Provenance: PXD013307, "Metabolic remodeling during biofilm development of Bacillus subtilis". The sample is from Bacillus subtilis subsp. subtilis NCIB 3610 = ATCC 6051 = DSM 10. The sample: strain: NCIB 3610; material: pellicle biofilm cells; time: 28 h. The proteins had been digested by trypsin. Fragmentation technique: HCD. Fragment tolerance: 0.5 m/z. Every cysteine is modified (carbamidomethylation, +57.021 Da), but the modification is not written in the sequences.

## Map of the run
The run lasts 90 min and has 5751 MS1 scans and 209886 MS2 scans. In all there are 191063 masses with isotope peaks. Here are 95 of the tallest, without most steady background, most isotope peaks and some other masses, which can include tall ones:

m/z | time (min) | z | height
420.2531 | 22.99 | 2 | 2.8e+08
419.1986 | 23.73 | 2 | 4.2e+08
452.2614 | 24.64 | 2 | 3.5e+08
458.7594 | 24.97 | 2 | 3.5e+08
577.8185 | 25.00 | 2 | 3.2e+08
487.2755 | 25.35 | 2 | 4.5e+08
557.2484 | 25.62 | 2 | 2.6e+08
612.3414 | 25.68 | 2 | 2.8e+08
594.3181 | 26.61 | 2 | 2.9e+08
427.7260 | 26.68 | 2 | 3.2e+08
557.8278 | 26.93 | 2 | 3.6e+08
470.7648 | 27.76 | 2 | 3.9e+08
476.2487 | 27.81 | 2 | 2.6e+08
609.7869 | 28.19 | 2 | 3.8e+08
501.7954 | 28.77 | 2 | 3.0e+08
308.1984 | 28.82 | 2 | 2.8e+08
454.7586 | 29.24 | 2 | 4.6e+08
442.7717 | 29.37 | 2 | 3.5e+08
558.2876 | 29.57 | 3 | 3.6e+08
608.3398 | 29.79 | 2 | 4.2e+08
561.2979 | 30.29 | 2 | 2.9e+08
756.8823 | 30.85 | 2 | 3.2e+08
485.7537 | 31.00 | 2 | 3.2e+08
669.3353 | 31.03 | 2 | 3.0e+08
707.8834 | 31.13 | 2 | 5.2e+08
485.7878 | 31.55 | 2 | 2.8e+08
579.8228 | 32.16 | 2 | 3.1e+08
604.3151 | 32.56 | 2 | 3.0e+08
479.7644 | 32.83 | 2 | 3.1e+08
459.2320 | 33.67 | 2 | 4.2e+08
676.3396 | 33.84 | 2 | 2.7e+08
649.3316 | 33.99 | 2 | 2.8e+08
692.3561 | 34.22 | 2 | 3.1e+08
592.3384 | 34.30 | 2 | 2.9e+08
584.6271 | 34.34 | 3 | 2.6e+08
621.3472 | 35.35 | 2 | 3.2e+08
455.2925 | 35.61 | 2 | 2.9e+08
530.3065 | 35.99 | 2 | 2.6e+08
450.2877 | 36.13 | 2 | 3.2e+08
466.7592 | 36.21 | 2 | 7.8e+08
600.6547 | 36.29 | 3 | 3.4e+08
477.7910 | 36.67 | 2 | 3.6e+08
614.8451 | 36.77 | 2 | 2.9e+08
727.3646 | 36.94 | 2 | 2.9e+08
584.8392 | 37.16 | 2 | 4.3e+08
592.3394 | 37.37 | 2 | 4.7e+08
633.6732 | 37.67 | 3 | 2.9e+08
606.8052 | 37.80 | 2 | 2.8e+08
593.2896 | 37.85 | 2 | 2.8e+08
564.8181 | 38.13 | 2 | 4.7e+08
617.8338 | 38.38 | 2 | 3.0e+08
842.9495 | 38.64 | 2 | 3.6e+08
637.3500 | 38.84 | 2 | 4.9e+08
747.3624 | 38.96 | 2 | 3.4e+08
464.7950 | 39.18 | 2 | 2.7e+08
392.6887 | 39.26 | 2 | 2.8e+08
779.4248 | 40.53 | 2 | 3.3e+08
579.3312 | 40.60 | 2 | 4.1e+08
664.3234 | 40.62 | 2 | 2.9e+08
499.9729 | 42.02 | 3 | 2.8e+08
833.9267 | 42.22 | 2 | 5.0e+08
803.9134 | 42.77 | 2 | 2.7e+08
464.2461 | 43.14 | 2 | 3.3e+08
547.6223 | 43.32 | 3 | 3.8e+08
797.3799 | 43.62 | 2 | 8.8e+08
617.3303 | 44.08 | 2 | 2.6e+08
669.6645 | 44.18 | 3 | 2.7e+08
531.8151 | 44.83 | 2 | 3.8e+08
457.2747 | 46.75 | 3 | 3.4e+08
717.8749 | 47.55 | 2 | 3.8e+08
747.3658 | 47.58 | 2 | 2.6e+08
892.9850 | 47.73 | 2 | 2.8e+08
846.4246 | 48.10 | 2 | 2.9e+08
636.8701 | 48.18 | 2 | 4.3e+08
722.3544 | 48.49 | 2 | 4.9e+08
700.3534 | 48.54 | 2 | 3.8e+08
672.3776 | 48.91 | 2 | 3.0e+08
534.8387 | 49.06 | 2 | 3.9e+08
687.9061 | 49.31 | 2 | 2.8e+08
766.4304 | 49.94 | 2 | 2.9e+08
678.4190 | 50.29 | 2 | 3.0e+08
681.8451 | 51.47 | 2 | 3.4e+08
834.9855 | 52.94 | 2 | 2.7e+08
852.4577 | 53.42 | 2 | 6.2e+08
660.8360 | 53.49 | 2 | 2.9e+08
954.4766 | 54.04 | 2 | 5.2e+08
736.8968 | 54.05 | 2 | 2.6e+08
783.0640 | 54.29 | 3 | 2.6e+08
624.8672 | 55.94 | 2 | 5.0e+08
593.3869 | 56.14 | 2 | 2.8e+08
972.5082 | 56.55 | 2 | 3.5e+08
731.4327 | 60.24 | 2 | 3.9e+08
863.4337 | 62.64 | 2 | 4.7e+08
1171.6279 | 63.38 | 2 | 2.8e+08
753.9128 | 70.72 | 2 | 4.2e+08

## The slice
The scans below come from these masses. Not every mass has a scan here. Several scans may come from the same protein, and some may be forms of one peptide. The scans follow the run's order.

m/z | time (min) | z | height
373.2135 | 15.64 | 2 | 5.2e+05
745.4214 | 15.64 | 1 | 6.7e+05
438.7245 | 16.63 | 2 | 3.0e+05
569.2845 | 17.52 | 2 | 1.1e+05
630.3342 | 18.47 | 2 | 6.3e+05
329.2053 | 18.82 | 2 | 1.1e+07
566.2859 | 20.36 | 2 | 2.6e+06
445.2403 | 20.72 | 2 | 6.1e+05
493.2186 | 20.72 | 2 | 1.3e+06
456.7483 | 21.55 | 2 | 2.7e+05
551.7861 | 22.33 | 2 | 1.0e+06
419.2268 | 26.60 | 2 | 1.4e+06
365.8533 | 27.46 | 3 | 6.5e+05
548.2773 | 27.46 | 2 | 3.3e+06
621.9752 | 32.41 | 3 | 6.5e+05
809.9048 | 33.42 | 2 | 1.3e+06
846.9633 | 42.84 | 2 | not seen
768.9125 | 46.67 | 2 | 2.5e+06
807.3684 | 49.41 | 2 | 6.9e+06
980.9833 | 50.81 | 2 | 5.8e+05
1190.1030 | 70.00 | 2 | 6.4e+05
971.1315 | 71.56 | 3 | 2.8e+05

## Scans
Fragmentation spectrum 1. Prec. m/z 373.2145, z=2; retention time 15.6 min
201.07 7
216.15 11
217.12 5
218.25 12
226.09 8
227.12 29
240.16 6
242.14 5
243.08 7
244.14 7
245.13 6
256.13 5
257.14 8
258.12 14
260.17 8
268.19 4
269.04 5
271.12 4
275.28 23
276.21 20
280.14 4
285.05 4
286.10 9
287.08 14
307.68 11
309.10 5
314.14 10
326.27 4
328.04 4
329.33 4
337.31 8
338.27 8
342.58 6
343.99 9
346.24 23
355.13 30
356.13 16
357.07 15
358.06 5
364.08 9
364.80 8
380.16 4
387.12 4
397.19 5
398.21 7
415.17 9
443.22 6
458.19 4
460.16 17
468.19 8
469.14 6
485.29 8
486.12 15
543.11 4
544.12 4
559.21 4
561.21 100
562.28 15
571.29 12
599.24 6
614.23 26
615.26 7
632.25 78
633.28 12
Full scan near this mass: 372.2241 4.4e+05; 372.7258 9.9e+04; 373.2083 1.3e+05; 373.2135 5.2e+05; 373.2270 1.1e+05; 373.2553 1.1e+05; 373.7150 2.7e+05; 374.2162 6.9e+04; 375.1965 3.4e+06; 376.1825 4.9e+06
Suggested sequence: LATNAGAK
Assignment confidence: very strong
Other candidates: n/a
Source protein: L-cystine-binding protein TcyA (tcyA, P42199)
Ions assigned:
- 201.07: y2-NH3
- 257.14: y3-H2O
- 258.12: a3 or y3-NH3
- 268.19: b3-H2O
- 286.10: b3
- 346.24: y4
- 364.08: parent-H2O^2
- 460.16: y5
- 561.21: y6
- 562.28: y6 isotope
- 571.29: a7
- 599.24: b7
- 614.23: y7-H2O
- 632.25: y7
- 633.28: y7 isotope

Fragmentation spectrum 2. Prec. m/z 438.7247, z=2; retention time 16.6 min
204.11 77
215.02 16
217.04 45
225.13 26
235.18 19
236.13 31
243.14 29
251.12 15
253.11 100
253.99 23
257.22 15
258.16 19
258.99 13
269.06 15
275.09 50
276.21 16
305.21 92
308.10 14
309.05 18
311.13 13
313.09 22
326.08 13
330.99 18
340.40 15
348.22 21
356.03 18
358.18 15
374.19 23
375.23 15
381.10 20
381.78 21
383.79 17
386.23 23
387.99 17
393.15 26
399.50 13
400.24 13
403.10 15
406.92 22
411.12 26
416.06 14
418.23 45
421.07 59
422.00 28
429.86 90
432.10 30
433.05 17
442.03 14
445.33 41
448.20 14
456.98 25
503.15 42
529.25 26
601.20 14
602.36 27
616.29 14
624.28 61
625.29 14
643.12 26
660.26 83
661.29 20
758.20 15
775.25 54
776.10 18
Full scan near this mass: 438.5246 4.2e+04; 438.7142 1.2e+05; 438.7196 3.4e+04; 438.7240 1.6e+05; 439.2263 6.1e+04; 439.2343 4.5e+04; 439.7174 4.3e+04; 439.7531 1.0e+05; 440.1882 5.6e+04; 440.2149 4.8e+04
Suggested sequence: TDNQLTGK
Assignment confidence: very strong
Other candidates: n/a
Source protein: Aspartate carbamoyltransferase catalytic subunit (pyrB, P05654)
Ions assigned:
- 204.11: y2
- 217.04: b2
- 305.21: y3
- 313.09: b3-H2O
- 400.24: y4-H2O
- 418.23: y4
- 429.86: parent-H2O^2
- 529.25: y5-NH3
- 660.26: y6
- 661.29: y6 isotope
- 775.25: y7
- 776.10: y7 isotope

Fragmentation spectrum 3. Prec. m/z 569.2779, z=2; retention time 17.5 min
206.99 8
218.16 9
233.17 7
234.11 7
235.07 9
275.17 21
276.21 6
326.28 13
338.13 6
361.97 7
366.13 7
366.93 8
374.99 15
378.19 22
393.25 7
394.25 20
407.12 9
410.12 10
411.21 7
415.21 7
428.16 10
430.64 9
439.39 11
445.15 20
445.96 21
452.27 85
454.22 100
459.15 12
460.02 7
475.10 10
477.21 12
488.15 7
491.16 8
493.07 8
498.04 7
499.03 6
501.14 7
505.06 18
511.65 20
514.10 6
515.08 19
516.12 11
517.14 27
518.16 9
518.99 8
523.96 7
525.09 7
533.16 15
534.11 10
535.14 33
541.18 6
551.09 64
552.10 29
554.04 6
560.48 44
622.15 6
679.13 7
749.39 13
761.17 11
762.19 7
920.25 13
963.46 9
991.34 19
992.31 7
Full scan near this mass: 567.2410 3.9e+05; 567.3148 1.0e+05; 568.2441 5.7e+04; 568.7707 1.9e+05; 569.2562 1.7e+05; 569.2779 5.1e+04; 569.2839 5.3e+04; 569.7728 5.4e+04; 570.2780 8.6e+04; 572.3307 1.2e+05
Suggested sequence: EMKEDGTLSK
Assignment confidence: weak
Other candidates: n/a
Source protein: L-cystine-binding protein TcyA (tcyA, P42199), if the peptide is right
Ions assigned:
- 233.17: a2
- 234.11: y2
- 439.39: y8^2
- 488.15: y5-NH3
- 501.14: b4-NH3
- 505.06: y5 or y9^2
- 560.48: parent-H2O^2
- 749.39: y7
- 991.34: b9
- 992.31: b9 isotope

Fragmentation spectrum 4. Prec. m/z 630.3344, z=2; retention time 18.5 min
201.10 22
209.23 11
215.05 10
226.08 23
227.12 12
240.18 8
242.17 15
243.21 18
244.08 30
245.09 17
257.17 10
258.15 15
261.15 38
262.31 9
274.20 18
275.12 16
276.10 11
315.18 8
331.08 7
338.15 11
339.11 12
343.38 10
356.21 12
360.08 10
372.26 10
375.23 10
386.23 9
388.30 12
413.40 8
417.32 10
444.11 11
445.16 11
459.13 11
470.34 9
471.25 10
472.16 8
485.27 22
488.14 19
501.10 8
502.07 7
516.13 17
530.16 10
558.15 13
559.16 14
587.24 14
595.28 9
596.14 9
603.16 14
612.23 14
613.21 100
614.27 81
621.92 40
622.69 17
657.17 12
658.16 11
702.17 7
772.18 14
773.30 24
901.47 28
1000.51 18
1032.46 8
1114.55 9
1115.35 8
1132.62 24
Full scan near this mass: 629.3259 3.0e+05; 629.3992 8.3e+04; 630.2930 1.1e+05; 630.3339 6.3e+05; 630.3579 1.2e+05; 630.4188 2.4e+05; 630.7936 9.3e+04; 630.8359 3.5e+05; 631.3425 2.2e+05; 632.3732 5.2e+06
Suggested sequence: KGSGEVVDQVNK
Assignment confidence: very strong
Other candidates: n/a
Source protein: L-cystine-binding protein TcyA (tcyA, P42199)
Ions assigned:
- 244.08: y2-NH3
- 261.15: y2
- 360.08: y3
- 459.13: b5
- 471.25: y4-NH3
- 488.14: y4
- 558.15: b6
- 603.16: y5
- 657.17: b7
- 702.17: y6
- 772.18: b8

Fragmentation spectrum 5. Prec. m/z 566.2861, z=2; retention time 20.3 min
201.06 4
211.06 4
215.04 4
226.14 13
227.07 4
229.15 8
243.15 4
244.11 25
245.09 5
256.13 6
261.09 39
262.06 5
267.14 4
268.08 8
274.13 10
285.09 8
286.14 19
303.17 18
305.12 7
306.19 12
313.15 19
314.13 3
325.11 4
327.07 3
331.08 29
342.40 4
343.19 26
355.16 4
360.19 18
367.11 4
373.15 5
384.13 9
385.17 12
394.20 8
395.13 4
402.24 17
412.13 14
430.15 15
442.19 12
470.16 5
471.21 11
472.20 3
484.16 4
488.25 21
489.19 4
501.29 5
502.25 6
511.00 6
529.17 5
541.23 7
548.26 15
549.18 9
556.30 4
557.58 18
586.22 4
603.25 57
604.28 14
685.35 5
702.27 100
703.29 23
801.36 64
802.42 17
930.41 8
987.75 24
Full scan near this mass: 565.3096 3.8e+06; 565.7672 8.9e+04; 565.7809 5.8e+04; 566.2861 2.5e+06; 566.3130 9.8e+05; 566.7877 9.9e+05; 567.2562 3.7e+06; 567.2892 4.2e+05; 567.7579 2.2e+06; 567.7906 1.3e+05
Relative to scan 4, the neutral mass is about 128.10 Da lighter. Shared peaks include scan 4's y2, y3, y4, y5 and y6. Moved by the same mass: scan 4's b5 to 331.08 (b4 here), b6 to 430.15 (b5 here), b7 to 529.17 (b6 here).
Suggested sequence: GSGEVVDQVNK
Assignment confidence: very strong
Other candidates: n/a
Source protein: L-cystine-binding protein TcyA (tcyA, P42199)
Ions assigned:
- 243.15: y2-H2O
- 244.11: y2-NH3
- 261.09: y2
- 303.17: a4
- 313.15: b4-H2O
- 331.08: b4
- 343.19: y3-NH3
- 360.19: y3
- 412.13: b5-H2O
- 430.15: b5
- 470.16: y4-H2O
- 471.21: y4-NH3
- 472.20: y4-NH3 isotope
- 488.25: y4
- 489.19: y4 isotope
- 529.17: b6
- 557.58: parent-H2O^2
- 586.22: y5-NH3
- 603.25: y5
- 604.28: y5 isotope
- 685.35: y6-NH3
- 702.27: y6
- 703.29: y6 isotope
- 801.36: y7
- 802.42: y7 isotope
- 930.41: y8

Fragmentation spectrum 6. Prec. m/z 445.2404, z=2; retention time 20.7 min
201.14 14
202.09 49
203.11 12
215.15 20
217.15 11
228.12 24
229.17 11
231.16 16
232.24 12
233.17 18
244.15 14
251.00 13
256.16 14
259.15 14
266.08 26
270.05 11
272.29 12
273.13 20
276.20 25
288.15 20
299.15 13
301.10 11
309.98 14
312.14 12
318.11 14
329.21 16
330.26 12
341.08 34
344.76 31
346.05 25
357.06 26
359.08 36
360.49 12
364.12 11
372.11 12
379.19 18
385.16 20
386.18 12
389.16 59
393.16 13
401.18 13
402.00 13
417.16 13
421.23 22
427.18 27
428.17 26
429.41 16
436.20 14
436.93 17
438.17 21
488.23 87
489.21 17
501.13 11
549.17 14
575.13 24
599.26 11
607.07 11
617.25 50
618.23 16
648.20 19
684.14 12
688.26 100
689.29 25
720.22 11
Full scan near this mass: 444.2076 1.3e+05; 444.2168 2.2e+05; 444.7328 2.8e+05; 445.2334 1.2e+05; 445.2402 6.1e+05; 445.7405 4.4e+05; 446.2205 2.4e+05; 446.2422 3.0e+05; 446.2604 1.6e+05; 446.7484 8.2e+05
Suggested sequence: SNAEVLTR
Assignment confidence: very strong
Other candidates: n/a
Source protein: Aspartate carbamoyltransferase catalytic subunit (pyrB, P05654)
Ions assigned:
- 202.09: b2
- 273.13: b3
- 276.20: y2
- 344.76: y6^2
- 389.16: y3
- 436.20: parent-H2O^2
- 488.23: y4
- 489.21: y4 isotope
- 501.13: b5
- 617.25: y5
- 618.23: y5 isotope
- 688.26: y6
- 689.29: y6 isotope

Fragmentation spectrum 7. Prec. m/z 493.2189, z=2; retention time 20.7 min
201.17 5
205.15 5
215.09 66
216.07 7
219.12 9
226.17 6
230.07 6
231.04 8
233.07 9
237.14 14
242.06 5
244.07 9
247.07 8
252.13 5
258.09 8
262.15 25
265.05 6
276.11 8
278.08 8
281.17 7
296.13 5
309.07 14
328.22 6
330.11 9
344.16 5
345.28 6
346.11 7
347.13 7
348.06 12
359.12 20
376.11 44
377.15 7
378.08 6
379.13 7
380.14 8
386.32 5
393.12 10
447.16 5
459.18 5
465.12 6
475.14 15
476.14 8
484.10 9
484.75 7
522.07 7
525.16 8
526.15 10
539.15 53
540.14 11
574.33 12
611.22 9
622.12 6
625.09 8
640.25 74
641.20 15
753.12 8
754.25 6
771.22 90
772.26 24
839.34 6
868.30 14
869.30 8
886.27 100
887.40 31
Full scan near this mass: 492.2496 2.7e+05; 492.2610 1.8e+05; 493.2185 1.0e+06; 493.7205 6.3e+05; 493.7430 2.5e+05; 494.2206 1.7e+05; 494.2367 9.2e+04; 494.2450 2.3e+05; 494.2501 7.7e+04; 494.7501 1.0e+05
Suggested sequence: VDMTYNDK
Assignment confidence: very strong
Other candidates: n/a
Source protein: L-cystine-binding protein TcyA (tcyA, P42199)
Ions assigned:
- 215.09: b2
- 244.07: y2-H2O
- 262.15: y2
- 328.22: b3-H2O
- 346.11: b3
- 359.12: y3-NH3
- 376.11: y3
- 377.15: y3 isotope
- 447.16: b4
- 484.10: parent-H2O^2
- 522.07: y4-NH3
- 539.15: y4
- 540.14: y4 isotope
- 622.12: y5-H2O
- 640.25: y5
- 641.20: y5 isotope
- 771.22: y6
- 772.26: y6 isotope
- 839.34: b7
- 868.30: y7-H2O
- 886.27: y7
- 887.40: y7 isotope

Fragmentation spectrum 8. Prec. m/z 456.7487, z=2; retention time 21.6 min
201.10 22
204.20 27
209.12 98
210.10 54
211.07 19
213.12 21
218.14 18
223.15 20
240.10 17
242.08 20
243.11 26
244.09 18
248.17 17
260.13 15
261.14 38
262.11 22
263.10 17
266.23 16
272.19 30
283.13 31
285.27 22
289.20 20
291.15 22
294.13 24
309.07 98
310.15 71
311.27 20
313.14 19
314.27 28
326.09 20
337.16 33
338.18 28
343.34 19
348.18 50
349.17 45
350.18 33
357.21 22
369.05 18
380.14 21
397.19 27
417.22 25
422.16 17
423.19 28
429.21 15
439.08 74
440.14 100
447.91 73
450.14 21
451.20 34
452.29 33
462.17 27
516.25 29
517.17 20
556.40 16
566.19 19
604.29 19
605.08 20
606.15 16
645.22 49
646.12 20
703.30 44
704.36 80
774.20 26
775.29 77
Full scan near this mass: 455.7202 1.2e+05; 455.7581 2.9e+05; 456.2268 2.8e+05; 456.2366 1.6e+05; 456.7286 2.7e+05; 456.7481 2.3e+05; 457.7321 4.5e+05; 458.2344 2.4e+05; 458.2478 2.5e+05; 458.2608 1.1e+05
Suggested sequence: unassigned

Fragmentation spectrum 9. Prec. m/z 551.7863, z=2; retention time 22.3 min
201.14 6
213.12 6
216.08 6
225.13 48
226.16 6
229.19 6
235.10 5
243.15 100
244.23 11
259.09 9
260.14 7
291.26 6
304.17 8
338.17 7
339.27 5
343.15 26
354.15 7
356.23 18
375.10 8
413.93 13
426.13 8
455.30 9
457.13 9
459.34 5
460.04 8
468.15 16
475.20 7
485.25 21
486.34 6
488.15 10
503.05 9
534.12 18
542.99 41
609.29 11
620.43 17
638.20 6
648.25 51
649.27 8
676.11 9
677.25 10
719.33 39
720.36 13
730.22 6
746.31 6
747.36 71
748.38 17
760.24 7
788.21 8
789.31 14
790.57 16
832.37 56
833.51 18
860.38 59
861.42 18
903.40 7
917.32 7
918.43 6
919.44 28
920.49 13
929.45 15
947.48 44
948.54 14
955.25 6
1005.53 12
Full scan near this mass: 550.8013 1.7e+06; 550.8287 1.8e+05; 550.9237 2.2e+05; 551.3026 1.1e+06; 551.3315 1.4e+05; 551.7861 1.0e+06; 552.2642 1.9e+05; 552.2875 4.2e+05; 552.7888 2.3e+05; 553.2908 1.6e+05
Suggested sequence: RGEAAYVISH
Assignment confidence: very strong
Other candidates: n/a
Source protein: Aspartate carbamoyltransferase catalytic subunit (pyrB, P05654)
Ions assigned:
- 225.13: y2-H2O
- 243.15: y2
- 338.17: y3-H2O
- 343.15: b3
- 356.23: y3
- 455.30: y4
- 468.15: b5-NH3
- 485.25: b5
- 486.34: b5 isotope
- 542.99: parent-H2O^2
- 648.25: b6
- 649.27: b6 isotope
- 747.36: b7
- 748.38: b7 isotope
- 760.24: y7
- 860.38: b8
- 861.42: b8 isotope
- 919.44: a9
- 929.45: b9-H2O
- 947.48: b9
- 948.54: b9 isotope

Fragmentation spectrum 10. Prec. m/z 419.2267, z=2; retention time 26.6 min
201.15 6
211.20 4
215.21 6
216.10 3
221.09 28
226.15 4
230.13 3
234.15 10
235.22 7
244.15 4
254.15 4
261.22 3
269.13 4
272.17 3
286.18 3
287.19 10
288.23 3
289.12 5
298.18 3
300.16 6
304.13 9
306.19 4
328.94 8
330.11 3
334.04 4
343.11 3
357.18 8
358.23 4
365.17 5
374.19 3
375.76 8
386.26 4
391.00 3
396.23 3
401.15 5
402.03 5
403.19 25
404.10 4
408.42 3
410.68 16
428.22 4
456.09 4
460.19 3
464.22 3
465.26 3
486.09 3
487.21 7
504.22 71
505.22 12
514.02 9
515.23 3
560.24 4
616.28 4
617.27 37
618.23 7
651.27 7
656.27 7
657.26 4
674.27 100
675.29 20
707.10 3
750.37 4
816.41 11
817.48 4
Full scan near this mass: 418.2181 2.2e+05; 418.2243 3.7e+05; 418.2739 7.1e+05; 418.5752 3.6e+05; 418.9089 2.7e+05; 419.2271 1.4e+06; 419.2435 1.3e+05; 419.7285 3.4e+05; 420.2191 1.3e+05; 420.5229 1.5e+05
Suggested sequence: YGLTVER
Assignment confidence: very strong
Other candidates: n/a
Source protein: Aspartate carbamoyltransferase catalytic subunit (pyrB, P05654)
Ions assigned:
- 221.09: b2
- 304.13: y2
- 306.19: a3
- 334.04: b3
- 403.19: y3
- 404.10: y3 isotope
- 487.21: y4-NH3
- 504.22: y4
- 505.22: y4 isotope
- 617.27: y5
- 618.23: y5 isotope
- 674.27: y6
- 675.29: y6 isotope

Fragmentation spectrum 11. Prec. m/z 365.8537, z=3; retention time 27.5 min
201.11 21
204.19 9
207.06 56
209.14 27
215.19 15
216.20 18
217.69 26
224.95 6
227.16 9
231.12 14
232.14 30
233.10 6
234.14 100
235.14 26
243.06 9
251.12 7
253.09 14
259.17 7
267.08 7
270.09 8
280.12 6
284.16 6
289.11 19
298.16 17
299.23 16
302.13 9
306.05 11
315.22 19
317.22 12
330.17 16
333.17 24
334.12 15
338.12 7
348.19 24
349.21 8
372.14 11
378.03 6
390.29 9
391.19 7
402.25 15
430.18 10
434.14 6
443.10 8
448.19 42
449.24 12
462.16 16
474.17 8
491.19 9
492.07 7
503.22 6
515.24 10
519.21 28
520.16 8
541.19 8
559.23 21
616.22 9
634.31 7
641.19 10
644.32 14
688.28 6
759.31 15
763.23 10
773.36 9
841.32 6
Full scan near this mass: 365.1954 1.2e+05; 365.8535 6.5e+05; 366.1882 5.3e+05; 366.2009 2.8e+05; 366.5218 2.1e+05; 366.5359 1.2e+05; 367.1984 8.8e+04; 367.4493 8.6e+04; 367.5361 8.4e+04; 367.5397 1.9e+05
Suggested sequence: KWFGEDVSK
Assignment confidence: very strong
Other candidates: n/a
Source protein: L-cystine-binding protein TcyA (tcyA, P42199)
Ions assigned:
- 234.14: y2
- 251.12: b4-H2O^2
- 280.12: y5-H2O^2
- 289.11: y5^2
- 298.16: b2-NH3
- 315.22: b2 or y3-H2O
- 333.17: y3
- 434.14: a3
- 448.19: y4
- 449.24: y4 isotope
- 462.16: b3
- 519.21: b4
- 520.16: b4 isotope
- 634.31: y6
- 763.23: b6

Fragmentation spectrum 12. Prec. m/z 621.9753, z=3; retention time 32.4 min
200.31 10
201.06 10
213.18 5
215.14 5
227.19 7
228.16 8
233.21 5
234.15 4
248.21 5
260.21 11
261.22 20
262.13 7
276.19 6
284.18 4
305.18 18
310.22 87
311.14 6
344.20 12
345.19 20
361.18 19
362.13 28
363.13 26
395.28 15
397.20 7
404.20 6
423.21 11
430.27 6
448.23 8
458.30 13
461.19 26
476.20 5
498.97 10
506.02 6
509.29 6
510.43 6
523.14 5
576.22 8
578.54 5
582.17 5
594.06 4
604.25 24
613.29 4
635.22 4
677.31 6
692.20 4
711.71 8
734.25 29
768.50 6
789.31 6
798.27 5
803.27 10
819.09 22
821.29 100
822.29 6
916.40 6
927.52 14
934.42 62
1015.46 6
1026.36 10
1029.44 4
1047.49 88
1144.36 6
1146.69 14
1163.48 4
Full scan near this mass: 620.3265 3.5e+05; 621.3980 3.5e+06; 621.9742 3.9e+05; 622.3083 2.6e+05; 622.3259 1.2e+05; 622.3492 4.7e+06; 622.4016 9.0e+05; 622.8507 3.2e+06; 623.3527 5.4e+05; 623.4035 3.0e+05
Suggested sequence: no peptide assigned

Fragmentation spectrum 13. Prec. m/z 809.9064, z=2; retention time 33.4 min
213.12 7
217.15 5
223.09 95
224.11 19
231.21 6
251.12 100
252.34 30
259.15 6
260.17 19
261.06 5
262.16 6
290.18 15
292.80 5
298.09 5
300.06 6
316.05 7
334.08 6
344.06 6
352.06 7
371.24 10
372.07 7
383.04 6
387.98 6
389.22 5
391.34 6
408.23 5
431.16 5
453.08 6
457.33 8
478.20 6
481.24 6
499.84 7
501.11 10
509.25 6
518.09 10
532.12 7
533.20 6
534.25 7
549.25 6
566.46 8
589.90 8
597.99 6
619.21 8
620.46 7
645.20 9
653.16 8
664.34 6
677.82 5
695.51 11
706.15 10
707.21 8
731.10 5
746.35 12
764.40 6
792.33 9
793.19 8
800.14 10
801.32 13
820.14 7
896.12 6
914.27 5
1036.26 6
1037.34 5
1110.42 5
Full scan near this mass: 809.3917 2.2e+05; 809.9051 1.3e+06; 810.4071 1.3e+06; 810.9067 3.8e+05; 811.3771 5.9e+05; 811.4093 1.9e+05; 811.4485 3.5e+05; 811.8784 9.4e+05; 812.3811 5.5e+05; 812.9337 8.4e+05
Suggested sequence: HLTTMSELSTEEIK
Assignment confidence: very strong
Other candidates: n/a
Source protein: Aspartate carbamoyltransferase catalytic subunit (pyrB, P05654)
Ions assigned:
- 223.09: a2
- 251.12: b2
- 260.17: y2
- 334.08: b3-H2O
- 352.06: b3
- 371.24: y3-H2O
- 453.08: b4
- 457.33: b8^2
- 501.11: y4-NH3
- 518.09: y4
- 619.21: y5
- 653.16: b6-H2O
- 706.15: y6
- 800.14: b7

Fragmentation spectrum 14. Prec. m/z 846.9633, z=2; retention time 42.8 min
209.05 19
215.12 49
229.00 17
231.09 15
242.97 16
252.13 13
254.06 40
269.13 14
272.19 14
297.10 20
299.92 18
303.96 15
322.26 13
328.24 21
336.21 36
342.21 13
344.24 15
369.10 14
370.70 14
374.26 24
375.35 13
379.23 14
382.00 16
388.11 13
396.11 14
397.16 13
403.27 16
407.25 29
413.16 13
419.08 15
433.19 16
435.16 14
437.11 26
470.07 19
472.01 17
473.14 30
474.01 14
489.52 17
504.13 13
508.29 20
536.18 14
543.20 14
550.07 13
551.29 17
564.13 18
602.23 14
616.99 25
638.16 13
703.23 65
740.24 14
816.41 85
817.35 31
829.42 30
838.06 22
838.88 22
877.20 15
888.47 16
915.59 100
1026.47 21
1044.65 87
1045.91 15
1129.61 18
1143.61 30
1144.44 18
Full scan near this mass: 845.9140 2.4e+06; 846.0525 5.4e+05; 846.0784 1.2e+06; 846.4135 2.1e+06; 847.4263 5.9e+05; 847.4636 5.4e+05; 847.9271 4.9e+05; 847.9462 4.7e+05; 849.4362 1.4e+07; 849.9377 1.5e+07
Suggested sequence: LTGYDVEVITEVAKR
Assignment confidence: very strong
Other candidates: n/a
Source protein: L-cystine-binding protein TcyA (tcyA, P42199)
Ions assigned:
- 215.12: b2
- 254.06: b3-H2O
- 272.19: b3
- 374.26: y3
- 407.25: a4
- 435.16: b4
- 473.14: y4
- 550.07: b5
- 602.23: y5
- 703.23: y6
- 816.41: y7
- 817.35: y7 isotope
- 838.06: parent-H2O^2
- 877.20: b8
- 915.59: y8
- 1044.65: y9
- 1143.61: y10
- 1144.44: y10 isotope

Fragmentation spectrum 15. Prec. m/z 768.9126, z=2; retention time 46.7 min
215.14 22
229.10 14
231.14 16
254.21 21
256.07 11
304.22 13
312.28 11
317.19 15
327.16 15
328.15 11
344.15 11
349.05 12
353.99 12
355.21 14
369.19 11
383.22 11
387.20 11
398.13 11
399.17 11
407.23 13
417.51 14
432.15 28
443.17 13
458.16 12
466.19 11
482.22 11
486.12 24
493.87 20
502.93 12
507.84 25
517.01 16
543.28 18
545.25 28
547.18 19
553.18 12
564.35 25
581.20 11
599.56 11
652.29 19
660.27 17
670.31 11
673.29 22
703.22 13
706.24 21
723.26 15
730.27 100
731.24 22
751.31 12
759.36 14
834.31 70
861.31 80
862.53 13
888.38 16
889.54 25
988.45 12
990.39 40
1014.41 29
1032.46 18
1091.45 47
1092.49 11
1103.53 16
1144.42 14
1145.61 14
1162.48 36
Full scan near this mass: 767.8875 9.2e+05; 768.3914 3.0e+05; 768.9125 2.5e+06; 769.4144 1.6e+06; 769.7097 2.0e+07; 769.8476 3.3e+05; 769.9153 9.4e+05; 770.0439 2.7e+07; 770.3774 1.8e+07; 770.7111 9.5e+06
Against scan 14, the neutral mass is about 156.10 Da lighter. Recurring here: scan 14's b2. Shifted by that mass: scan 14's y4 to 317.19 (y3 here), y6 to 547.18 (y5 here), y7 to 660.27 (y6 here), y8 to 759.36 (y7 here), y9 to 888.38 (y8 here).
Suggested sequence: LTGYDVEVITEVAK
Assignment confidence: very strong
Other candidates: n/a
Source protein: L-cystine-binding protein TcyA (tcyA, P42199)
Ions assigned:
- 215.14: b2
- 317.19: y3
- 547.18: y5
- 660.27: y6
- 759.36: y7
- 888.38: y8
- 990.39: b9
- 1091.45: b10
- 1092.49: b10 isotope

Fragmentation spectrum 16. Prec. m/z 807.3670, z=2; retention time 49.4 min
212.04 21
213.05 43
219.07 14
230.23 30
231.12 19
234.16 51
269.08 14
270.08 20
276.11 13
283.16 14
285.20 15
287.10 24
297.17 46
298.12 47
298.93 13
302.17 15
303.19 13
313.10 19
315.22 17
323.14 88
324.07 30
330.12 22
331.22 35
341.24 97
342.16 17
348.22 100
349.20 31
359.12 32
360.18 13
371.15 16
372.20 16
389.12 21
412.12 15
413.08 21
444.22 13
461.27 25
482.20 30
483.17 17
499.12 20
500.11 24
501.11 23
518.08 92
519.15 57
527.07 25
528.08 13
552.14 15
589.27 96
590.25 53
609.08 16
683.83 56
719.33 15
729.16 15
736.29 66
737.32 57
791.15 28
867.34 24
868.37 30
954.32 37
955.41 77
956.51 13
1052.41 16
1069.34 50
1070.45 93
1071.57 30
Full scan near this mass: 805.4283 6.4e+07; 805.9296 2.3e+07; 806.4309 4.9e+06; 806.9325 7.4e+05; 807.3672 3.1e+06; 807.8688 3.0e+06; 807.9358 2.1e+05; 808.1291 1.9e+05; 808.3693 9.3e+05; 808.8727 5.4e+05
Suggested sequence: ETQWDSMFAGLNSK
Assignment confidence: very strong
Other candidates: n/a
Source protein: L-cystine-binding protein TcyA (tcyA, P42199)
Ions assigned:
- 213.05: b2-H2O
- 234.16: y2
- 330.12: y3-H2O
- 331.22: a3
- 348.22: y3
- 359.12: b3
- 444.22: y4-NH3
- 461.27: y4
- 500.11: y5-H2O
- 518.08: y5
- 527.07: b4-H2O
- 589.27: y6
- 719.33: y7-NH3 or a6
- 729.16: b6-H2O
- 736.29: y7
- 867.34: y8
- 954.32: y9
- 1052.41: y10-NH3
- 1069.34: y10

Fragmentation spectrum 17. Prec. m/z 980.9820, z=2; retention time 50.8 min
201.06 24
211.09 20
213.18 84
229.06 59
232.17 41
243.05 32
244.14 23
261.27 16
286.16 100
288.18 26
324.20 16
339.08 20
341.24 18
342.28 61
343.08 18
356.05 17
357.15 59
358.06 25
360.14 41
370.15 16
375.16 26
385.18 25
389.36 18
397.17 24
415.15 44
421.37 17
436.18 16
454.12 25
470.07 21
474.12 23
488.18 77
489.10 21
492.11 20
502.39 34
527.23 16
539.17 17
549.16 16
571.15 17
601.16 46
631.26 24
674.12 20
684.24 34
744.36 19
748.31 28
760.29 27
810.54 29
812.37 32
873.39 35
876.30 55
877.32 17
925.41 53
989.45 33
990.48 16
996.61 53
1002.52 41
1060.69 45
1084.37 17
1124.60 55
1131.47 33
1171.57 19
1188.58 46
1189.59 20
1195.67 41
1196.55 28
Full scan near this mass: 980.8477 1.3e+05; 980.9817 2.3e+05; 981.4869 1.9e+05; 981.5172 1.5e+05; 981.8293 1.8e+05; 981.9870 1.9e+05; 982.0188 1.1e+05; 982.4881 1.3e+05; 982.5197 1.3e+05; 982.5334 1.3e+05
Suggested sequence: VEGVEGMAQALQM[Oxidation]IQQGR
Assignment confidence: very strong
Other candidates: n/a
Source protein: L-cystine-binding protein TcyA (tcyA, P42199)
Ions assigned:
- 201.06: a2
- 211.09: b2-H2O
- 229.06: b2
- 232.17: y2
- 286.16: b3
- 357.15: a4
- 360.14: y3
- 385.18: b4
- 488.18: y4
- 489.10: y4 isotope
- 571.15: b6
- 601.16: y5
- 684.24: b7-H2O
- 748.31: y6
- 876.30: y7
- 877.32: y7 isotope
- 989.45: y8
- 990.48: y8 isotope
- 1060.69: y9
- 1171.57: y10-NH3
- 1188.58: y10
- 1189.59: y10 isotope

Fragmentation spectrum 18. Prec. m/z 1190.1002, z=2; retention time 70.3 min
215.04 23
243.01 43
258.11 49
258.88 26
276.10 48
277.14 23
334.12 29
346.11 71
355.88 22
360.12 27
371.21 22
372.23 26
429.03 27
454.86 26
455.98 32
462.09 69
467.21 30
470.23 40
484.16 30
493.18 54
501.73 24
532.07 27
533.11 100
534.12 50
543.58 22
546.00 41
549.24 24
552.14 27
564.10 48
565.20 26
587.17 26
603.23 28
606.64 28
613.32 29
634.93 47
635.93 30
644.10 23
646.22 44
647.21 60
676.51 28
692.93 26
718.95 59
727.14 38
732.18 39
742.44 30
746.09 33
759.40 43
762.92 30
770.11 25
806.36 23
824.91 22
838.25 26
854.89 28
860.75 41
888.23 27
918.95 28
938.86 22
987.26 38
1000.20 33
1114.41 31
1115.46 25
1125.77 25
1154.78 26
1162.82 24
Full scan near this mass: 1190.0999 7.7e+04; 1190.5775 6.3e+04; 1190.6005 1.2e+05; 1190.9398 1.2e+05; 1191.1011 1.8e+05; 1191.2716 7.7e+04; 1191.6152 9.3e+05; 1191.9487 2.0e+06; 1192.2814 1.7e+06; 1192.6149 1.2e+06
Suggested sequence: none found

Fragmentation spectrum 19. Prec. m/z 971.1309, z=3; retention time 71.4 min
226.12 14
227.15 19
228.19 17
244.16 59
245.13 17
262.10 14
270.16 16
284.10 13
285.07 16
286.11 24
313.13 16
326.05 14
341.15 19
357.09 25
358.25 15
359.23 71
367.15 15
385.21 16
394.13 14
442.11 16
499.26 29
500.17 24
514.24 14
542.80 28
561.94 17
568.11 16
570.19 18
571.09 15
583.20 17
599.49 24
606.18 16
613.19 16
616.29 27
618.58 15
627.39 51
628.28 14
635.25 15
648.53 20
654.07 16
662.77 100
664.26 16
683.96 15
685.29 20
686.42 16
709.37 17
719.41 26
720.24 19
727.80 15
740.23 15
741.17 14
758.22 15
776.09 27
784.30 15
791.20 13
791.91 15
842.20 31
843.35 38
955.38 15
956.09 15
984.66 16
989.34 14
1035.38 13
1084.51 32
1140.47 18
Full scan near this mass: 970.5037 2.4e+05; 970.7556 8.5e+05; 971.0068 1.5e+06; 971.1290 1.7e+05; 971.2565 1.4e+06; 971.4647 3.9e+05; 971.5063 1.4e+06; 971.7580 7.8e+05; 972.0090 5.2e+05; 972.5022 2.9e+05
Suggested sequence: VEGVEGMAQALQMIQQGRVDMTYNDK
Assignment confidence: moderate
Other candidates: n/a
Source protein: L-cystine-binding protein TcyA (tcyA, P42199), if the peptide is right
Ions assigned:
- 244.16: y2-H2O
- 262.10: y2
- 286.11: b3
- 359.23: y3-NH3
- 367.15: b4-H2O
- 385.21: b4
- 514.24: b5
- 784.30: y13^2 or b15-H2O^2
- 843.35: y22^3

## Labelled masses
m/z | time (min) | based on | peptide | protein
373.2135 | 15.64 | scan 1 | LATNAGAK | tcyA
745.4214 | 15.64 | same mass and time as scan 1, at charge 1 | LATNAGAK | tcyA
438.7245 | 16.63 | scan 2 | TDNQLTGK | pyrB
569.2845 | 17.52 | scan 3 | EMKEDGTLSK (uncertain) | tcyA, if the peptide is right
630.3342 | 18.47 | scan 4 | KGSGEVVDQVNK | tcyA
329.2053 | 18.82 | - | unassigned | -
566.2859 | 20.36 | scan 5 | GSGEVVDQVNK | tcyA
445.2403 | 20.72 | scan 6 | SNAEVLTR | pyrB
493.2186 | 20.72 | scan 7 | VDMTYNDK | tcyA
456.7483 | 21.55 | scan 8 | unassigned | -
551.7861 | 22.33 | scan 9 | RGEAAYVISH | pyrB
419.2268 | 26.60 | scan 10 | YGLTVER | pyrB
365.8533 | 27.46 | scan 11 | KWFGEDVSK | tcyA
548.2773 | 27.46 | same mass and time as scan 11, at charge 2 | KWFGEDVSK | tcyA
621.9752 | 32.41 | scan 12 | unassigned | -
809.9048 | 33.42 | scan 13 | HLTTMSELSTEEIK | pyrB
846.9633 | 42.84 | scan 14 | LTGYDVEVITEVAKR | tcyA
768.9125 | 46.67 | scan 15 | LTGYDVEVITEVAK | tcyA
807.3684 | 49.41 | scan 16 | ETQWDSMFAGLNSK | tcyA
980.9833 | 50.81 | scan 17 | VEGVEGMAQALQM[Oxidation]IQQGR | tcyA
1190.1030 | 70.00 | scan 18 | unassigned | -
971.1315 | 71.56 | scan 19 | VEGVEGMAQALQMIQQGRVDMTYNDK (uncertain) | tcyA, if the peptide is right

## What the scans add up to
- Scans 1, 4, 5, 7, 11, 14, 15, 16 and 17: 9 peptides of L-cystine-binding protein TcyA (tcyA, P42199). These scans cover residues 68-82, 91-104, 166-199, 232-243 and 260-268 of its 268 residues. Scans 3 and 19 may belong here too.
- Scans 2, 6, 9, 10 and 13: 5 peptides of Aspartate carbamoyltransferase catalytic subunit (pyrB, P05654). These scans cover residues 3-16, 30-37, 164-171, 230-236 and 295-304 of its 304 residues.